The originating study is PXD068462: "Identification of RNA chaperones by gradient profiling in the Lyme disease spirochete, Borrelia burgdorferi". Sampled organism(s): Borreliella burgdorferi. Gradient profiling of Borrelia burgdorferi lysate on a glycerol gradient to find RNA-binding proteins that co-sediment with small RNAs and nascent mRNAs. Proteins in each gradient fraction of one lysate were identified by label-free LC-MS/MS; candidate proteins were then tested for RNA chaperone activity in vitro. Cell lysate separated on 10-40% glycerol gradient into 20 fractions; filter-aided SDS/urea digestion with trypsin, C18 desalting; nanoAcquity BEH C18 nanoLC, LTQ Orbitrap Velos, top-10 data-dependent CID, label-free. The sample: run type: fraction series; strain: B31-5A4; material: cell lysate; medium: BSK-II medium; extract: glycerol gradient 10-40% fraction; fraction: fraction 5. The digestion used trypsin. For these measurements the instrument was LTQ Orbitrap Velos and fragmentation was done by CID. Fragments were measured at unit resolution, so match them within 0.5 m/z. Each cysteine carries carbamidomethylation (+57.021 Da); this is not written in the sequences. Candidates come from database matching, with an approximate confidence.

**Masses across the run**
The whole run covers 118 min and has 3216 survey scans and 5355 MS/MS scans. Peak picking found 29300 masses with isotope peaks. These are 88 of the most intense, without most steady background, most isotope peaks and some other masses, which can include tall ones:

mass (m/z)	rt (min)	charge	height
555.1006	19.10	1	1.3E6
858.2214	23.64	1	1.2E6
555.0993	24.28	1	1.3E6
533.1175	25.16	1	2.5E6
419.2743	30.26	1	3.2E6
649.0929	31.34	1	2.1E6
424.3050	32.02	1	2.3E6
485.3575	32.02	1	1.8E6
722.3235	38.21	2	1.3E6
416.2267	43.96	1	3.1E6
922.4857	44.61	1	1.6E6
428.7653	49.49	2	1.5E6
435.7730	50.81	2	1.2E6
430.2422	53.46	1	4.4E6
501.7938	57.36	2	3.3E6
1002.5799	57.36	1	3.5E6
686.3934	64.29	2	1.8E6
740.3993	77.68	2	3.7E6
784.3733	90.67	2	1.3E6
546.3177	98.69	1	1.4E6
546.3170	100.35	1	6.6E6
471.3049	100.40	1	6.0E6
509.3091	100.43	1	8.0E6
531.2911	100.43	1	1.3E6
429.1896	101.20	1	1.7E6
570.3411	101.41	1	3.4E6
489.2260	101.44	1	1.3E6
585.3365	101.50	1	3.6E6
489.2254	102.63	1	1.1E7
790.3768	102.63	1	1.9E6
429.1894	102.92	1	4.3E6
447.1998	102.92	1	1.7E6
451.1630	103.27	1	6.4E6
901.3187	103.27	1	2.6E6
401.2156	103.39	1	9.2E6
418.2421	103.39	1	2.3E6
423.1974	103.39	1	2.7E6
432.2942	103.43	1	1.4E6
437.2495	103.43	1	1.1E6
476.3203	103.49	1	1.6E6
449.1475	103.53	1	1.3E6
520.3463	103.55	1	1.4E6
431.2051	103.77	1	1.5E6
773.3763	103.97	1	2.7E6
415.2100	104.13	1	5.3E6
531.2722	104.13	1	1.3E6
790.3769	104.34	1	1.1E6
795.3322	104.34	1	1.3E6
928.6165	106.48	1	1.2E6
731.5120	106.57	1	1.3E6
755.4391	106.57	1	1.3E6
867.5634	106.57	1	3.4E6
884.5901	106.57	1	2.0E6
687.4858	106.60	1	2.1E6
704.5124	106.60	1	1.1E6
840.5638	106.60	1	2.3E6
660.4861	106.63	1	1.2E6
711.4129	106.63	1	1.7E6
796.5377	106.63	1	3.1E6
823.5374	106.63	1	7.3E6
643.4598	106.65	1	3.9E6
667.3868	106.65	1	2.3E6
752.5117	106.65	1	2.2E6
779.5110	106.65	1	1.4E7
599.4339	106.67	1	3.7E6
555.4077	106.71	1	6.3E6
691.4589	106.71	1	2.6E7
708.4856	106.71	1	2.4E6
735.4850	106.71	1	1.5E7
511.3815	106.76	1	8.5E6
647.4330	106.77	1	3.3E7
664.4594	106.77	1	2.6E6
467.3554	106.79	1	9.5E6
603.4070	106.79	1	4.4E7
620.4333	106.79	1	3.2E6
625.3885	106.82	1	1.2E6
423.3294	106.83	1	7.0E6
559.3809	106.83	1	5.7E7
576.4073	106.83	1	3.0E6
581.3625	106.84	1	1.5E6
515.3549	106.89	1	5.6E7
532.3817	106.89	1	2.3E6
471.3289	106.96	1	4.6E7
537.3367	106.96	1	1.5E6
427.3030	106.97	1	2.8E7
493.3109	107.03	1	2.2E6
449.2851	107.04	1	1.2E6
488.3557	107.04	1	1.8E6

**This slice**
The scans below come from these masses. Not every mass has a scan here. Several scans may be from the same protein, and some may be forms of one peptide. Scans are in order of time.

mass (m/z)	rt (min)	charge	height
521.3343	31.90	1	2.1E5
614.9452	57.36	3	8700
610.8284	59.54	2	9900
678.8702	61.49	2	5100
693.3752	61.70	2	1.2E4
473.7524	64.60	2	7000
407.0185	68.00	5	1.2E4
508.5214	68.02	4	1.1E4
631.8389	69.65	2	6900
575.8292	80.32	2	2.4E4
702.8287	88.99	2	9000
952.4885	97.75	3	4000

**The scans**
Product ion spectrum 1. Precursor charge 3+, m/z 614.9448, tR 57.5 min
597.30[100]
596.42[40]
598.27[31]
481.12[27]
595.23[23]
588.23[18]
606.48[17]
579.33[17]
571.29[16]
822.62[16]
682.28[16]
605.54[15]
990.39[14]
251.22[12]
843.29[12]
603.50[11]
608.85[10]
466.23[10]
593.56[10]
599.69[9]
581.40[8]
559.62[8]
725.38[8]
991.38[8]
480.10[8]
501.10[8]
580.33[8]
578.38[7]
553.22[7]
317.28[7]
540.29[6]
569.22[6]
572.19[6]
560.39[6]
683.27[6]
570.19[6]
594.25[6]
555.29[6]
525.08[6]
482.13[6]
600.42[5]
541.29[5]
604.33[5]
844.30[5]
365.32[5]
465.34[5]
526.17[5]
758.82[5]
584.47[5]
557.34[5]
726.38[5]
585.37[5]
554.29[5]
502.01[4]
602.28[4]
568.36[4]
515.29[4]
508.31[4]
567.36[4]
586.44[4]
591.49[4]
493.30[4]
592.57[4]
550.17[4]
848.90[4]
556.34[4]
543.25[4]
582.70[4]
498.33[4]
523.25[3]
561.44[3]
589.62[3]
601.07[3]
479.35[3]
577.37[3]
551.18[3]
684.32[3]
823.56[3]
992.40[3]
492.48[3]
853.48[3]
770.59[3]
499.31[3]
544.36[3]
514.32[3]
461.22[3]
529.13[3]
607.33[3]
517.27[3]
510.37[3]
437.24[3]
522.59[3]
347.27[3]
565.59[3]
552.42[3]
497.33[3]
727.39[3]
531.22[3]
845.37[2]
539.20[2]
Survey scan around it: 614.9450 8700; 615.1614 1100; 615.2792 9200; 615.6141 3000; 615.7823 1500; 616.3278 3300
Identified fragments: none
Best match: no peptide assigned

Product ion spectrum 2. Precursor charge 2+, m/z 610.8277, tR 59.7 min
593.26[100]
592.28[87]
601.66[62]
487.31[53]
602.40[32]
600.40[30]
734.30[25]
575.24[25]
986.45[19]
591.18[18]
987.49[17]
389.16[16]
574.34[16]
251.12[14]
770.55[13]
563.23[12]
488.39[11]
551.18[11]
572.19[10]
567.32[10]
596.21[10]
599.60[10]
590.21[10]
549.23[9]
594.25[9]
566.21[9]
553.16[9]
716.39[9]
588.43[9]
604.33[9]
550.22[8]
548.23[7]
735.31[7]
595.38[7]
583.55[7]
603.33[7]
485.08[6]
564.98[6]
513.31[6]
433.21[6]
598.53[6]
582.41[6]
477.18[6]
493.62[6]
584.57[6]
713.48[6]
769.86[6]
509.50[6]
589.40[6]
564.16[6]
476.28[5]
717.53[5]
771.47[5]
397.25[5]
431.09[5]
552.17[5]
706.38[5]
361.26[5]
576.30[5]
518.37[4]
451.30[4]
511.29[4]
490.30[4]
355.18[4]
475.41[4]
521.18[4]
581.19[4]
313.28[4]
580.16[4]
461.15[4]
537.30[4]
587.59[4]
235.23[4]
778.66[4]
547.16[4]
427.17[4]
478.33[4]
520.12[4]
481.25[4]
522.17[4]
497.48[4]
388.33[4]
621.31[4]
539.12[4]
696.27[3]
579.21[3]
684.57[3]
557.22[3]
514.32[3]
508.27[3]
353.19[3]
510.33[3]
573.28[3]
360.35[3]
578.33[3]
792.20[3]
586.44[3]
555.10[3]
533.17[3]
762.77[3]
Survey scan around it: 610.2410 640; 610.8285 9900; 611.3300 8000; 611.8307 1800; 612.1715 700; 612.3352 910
Identified fragments: y5 (487.31), y6 +I (600.40), y7 +L (713.48), y8 +G (770.55), y10 +SE (986.45), b5 (508.27), b6 +L (621.31), b7 +I (734.30), y6-H2O (582.41), b4-H2O (433.21), b7-H2O (716.39), a6 (593.26), parent-H2O²⁺ (601.66), y5 isotope (488.39), b7-H2O isotope (717.53), b7 isotope (735.31), y8 isotope (771.47)
Best match: YASEGLIPGVSK [high]
From: Small ribosomal subunit protein uS14 (rpsZ, O51444)

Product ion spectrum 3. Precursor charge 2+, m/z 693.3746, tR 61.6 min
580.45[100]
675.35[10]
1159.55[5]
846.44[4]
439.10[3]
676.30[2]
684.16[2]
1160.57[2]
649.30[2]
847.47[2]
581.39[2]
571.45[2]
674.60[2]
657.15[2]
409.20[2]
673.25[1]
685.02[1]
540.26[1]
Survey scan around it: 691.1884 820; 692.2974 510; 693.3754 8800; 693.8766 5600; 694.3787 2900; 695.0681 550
Identified fragments: y7 (846.44), y10 +PSE (1159.55), y10²⁺ (580.45), b5 (540.26), parent-H2O²⁺ (684.16), y7 isotope (847.47), y10 isotope (1160.57)
Best match: LIPSEPMLTQTR [low]
From: V-type ATP synthase alpha chain (atpA, O51121), if the peptide is right

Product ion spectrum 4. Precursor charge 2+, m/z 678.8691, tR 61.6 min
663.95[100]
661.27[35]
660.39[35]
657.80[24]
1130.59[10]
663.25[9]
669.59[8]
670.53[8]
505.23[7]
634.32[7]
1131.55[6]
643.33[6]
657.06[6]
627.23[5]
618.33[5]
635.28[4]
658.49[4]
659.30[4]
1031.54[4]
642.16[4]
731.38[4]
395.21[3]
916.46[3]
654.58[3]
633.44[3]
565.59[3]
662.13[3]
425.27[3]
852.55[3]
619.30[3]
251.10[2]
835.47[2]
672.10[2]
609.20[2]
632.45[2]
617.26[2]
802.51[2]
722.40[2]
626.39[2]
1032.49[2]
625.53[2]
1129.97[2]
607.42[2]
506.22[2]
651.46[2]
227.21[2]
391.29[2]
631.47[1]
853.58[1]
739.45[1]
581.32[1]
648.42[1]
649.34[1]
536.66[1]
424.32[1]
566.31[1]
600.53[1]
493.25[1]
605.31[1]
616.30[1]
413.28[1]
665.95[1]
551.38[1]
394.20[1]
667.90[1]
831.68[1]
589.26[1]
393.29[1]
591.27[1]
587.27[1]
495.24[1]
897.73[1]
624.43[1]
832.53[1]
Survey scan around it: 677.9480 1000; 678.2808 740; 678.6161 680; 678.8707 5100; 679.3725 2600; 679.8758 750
Identified fragments: y4 (505.23), y5 +I (618.33), y6 +L (731.38), y8 +NA (916.46), y9 +D (1031.54), y10 +V (1130.59), b8 (852.55), b8-NH3 (835.47), parent-H2O²⁺ (669.59), y4 isotope (506.22), b8 isotope (853.58), y9 isotope (1032.49), y10 isotope (1131.55)
Best match: IIVDNALINDEK [fairly high]
From: Ribonuclease Y (rny, O51457)

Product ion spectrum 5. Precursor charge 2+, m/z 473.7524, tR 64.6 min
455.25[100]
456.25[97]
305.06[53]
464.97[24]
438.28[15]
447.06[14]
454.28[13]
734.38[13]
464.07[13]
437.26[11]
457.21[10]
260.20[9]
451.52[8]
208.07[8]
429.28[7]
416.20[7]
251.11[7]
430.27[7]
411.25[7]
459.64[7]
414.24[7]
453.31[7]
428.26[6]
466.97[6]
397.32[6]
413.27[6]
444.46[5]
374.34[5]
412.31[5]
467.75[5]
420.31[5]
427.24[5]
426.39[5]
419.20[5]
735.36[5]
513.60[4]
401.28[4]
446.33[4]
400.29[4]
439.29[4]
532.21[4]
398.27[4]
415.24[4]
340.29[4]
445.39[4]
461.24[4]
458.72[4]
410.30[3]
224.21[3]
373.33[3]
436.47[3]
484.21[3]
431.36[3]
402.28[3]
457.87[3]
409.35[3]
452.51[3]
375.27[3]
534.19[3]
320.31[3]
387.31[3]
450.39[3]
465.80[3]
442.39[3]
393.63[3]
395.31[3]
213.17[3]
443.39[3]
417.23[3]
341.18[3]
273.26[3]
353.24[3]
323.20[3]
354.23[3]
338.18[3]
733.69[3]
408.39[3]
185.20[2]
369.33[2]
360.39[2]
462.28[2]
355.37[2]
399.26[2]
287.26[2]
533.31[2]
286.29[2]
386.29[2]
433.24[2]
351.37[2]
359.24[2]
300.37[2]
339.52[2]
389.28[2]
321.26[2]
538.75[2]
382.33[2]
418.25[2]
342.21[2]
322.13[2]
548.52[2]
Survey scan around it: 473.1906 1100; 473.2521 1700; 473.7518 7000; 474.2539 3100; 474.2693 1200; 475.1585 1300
Identified fragments: y5 (534.19), y7 +SL (734.38), b2 +IV (213.17), b4 +SL (413.27), b4-H2O (395.31), parent-H2O²⁺ (464.97), y7 isotope (735.36)
Best match: IVSLFGHSS [very low]
From: Probable chromosome-partitioning protein ParB (parB, O51395), if the peptide is right

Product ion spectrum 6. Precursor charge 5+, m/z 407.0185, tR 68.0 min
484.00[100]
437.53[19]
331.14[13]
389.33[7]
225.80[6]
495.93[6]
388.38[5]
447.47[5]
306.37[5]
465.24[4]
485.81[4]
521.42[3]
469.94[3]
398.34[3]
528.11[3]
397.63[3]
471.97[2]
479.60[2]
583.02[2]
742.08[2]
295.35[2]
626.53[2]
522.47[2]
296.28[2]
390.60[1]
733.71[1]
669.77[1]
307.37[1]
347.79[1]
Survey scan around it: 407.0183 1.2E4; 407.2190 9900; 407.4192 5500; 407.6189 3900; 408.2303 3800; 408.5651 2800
Identified fragments: y8²⁺ (495.93), y8³⁺ (331.14), y12³⁺ (485.81), b9²⁺ (521.42), b13-H2O³⁺ or b13-NH3³⁺ (484.00)
Best match: VGEYKDIVHPISQDFRK [high]
From: Putative septation protein SpoVG (spoVG, O51726)

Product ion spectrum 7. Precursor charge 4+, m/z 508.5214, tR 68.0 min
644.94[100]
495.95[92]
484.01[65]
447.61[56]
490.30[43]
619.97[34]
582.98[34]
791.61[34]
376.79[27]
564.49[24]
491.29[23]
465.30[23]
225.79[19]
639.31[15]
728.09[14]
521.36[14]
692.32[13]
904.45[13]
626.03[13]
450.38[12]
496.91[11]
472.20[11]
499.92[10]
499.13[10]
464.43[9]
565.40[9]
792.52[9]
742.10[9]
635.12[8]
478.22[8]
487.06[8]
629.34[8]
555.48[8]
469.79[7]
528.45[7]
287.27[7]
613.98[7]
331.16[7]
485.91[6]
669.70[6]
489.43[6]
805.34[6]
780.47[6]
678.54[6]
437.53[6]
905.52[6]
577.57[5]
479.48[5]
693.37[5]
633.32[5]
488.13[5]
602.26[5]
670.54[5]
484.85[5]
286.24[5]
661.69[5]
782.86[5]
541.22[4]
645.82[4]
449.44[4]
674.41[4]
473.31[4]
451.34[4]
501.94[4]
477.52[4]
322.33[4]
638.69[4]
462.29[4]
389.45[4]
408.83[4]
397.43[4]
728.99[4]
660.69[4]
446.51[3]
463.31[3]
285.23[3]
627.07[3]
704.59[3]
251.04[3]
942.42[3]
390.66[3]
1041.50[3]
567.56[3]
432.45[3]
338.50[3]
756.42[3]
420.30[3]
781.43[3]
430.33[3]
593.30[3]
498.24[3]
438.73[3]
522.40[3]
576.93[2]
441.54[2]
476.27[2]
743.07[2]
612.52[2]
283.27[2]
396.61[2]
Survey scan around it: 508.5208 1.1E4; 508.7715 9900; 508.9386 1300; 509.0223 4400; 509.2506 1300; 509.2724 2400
Identified fragments: y3 +FRK (450.38), y3²⁺ (225.79), y6 +SQD (780.47), y8²⁺ +PI (495.95), y9²⁺ +H (564.49), y9³⁺ (376.79), y12²⁺ +DIV (728.09), y14³⁺ +YK (582.98), y16³⁺ +GE (644.94), b6 (692.32), b7 +I (805.34), b8 +V (904.45), b9 +H (1041.50), b9²⁺ (521.36), b14²⁺ (791.61), y11³⁺ or y7²⁺ (447.61), y15³⁺ or b11²⁺ (626.03), y3 isotope (451.34), y6 isotope (781.43), b8 isotope (905.52)
Best match: VGEYKDIVHPISQDFRK [high]
From: Putative septation protein SpoVG (spoVG, O51726)

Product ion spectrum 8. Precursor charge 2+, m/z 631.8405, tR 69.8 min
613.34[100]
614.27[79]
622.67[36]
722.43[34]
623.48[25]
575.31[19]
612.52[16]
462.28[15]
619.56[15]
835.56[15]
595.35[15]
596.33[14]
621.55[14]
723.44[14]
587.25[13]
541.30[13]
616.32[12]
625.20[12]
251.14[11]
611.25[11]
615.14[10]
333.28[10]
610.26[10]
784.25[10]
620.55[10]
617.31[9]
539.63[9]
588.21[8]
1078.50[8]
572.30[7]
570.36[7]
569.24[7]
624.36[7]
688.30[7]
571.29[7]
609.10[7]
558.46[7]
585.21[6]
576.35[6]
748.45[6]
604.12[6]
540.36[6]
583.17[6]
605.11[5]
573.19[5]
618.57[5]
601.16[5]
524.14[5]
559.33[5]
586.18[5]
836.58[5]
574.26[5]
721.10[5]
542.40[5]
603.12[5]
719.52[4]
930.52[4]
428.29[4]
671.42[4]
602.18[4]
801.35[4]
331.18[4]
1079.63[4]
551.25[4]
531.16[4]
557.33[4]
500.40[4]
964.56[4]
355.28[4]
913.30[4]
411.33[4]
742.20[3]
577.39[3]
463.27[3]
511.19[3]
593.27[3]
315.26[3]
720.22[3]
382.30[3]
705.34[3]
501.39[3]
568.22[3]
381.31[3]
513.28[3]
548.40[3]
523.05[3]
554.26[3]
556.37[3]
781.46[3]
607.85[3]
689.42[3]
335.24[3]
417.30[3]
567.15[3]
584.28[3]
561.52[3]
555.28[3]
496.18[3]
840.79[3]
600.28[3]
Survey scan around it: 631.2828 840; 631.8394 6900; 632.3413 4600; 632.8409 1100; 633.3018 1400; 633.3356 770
Identified fragments: y3 +SAR (333.28), y4 +E (462.28), y6 +FL (722.43), y7 +L (835.56), y8 +E (964.56), y9 +N (1078.50), b4 (428.29), b5 +L (541.30), b8 +FLE (930.52), y3-H2O (315.26), y5-H2O (557.33), b6-NH3 (671.42), y5 or y10²⁺ (575.31), parent-H2O²⁺ (622.67), y4 isotope (463.27), b5 isotope (542.40), y6 isotope (723.44), y7 isotope (836.58), y9 isotope (1079.63)
Best match: LANELFLESAR [high]
From: LysM domain protein (BB_0323, O51302)

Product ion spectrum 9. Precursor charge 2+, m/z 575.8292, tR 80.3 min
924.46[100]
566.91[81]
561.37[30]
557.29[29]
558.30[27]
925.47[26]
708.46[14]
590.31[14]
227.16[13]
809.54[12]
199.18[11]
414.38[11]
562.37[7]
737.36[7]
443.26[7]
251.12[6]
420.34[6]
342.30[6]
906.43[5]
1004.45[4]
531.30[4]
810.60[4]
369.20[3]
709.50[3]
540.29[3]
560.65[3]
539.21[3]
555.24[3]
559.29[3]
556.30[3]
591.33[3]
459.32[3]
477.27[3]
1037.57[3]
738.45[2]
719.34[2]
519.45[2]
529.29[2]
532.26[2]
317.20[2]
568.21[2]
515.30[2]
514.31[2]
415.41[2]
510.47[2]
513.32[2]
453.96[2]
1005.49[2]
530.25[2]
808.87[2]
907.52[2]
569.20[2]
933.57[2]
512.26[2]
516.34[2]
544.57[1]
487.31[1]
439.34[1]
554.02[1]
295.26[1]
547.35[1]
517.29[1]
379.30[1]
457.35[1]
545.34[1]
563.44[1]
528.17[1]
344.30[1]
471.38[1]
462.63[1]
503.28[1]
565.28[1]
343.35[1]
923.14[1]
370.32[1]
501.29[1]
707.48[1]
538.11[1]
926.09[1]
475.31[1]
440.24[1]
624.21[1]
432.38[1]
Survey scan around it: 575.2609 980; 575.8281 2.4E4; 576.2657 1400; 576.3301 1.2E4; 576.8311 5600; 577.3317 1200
Identified fragments: y3 +VAK (317.20), y4 +P (414.38), y5 +F (561.37), y6 +F (708.46), y7 +T (809.54), y8 +D (924.46), y9 +I (1037.57), y9²⁺ (519.45), b2 +II (227.16), b3 +D (342.30), b4 +T (443.26), b5 +F (590.31), b6 +F (737.36), b9 +PVA (1004.45), y8-H2O (906.43), b6-H2O (719.34), a2 (199.18), parent-H2O²⁺ (566.91), y4 isotope (415.41), b5 isotope (591.33), y6 isotope (709.50), b6 isotope (738.45), y7 isotope (810.60), y8-H2O isotope (907.52), y8 isotope (925.47), b9 isotope (1005.49)
Best match: IIDTFFPVAK [high]
From: V-type ATP synthase alpha chain (atpA, O51121)

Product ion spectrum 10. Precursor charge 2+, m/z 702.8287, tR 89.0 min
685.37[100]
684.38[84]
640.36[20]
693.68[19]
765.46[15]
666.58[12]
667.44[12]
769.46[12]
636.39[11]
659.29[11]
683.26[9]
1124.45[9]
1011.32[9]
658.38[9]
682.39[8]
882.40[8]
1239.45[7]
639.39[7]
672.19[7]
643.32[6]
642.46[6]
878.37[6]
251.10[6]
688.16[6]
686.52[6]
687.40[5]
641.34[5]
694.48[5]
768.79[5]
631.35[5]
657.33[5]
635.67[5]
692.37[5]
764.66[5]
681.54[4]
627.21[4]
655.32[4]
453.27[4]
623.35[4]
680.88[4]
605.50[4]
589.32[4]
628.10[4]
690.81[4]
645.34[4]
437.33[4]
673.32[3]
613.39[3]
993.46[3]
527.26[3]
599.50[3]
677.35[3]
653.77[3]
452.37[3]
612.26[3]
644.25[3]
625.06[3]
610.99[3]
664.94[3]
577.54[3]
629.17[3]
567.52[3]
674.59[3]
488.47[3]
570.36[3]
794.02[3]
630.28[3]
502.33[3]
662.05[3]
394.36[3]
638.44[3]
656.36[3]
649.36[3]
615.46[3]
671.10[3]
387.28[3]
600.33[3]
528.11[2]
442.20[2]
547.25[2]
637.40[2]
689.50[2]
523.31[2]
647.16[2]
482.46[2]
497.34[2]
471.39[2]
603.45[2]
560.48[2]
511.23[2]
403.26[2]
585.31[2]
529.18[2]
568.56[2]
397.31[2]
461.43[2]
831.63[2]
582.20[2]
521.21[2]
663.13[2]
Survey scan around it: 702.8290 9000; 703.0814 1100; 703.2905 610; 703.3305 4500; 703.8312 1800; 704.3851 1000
Identified fragments: y4 (523.31), y5 +L (636.39), y6 +E (765.46), y7 +L (878.37), b5 (527.26), b6 +L (640.36), b7 +E (769.46), b8 +L (882.40), b9 +E (1011.32), b10 +L (1124.45), b11 +D (1239.45), parent-H2O²⁺ (693.68), y5 isotope (637.40), b6 isotope (641.34)
Best match: ENPADLELELDF [high]
From: Putative septation protein SpoVG (spoVG, O51726)

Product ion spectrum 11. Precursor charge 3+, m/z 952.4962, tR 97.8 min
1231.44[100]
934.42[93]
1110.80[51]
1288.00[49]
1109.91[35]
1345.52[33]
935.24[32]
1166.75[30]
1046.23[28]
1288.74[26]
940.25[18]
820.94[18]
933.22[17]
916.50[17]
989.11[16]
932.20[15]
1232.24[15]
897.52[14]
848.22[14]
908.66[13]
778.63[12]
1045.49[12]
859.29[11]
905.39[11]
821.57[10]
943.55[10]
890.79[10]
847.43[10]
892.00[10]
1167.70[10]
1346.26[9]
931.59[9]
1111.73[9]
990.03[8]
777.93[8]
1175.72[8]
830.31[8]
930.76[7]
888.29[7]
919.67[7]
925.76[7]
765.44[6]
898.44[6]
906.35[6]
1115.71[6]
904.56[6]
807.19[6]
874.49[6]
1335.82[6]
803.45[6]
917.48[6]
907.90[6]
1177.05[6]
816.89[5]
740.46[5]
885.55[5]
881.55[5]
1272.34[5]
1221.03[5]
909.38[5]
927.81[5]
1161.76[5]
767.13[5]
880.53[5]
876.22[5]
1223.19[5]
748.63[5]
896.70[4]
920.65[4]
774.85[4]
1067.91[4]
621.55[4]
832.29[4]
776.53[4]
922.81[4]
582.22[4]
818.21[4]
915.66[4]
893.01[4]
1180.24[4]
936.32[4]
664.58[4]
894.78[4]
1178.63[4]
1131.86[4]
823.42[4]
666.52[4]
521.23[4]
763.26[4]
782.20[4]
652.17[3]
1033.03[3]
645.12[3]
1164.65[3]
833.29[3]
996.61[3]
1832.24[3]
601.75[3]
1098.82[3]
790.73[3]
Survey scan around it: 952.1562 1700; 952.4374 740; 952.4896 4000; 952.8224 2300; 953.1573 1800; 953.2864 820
Identified fragments: y6 (765.44), y10 (1161.76), y22²⁺ (1335.82), y22³⁺ (890.79), b14²⁺ (847.43), b16²⁺ +PA (931.59), b17²⁺ +D (989.11), b18²⁺ +L (1045.49), b19²⁺ +E (1109.91), b20²⁺ +L (1166.75), b21²⁺ +E (1231.44), b22²⁺ +L (1288.00), b23²⁺ +D (1345.52), b23³⁺ (897.52), b10-NH3 (1164.65)
Best match: ALQTSIFKEYIRENPADLELELDF isolated at M+1 [medium] / ALQTSIFKEYIREN[+0.9840]PADLELELDF [very low] / ALQ[+0.9840]TSIFKEYIRENPADLELELDF [very low]
From: Putative septation protein SpoVG (spoVG, O51726)

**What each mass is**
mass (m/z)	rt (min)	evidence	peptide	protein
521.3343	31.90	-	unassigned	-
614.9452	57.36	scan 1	unassigned	-
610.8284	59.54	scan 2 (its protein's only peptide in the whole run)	YASEGLIPGVSK	rpsZ (rests on one peptide)
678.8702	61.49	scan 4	IIVDNALINDEK	rny
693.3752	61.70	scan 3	LIPSEPMLTQTR (uncertain)	atpA, if the peptide is right
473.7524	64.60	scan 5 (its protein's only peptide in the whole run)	IVSLFGHSS (only a guess)	parB, if the peptide is right (rests on one peptide)
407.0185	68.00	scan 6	VGEYKDIVHPISQDFRK	spoVG
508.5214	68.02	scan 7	VGEYKDIVHPISQDFRK	spoVG
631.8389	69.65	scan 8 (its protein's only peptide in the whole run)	LANELFLESAR	LysM domain protein (O51302) (rests on one peptide)
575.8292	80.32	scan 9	IIDTFFPVAK	atpA
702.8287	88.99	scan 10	ENPADLELELDF	spoVG
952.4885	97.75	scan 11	ALQTSIFKEYIRENPADLELELDF isolated at M+1 (uncertain)	spoVG

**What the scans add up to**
- Scans 6, 7, 10 and 11: 3 peptides of Putative septation protein SpoVG (spoVG, O51726). These scans cover residues 57-97 of its 97 residues.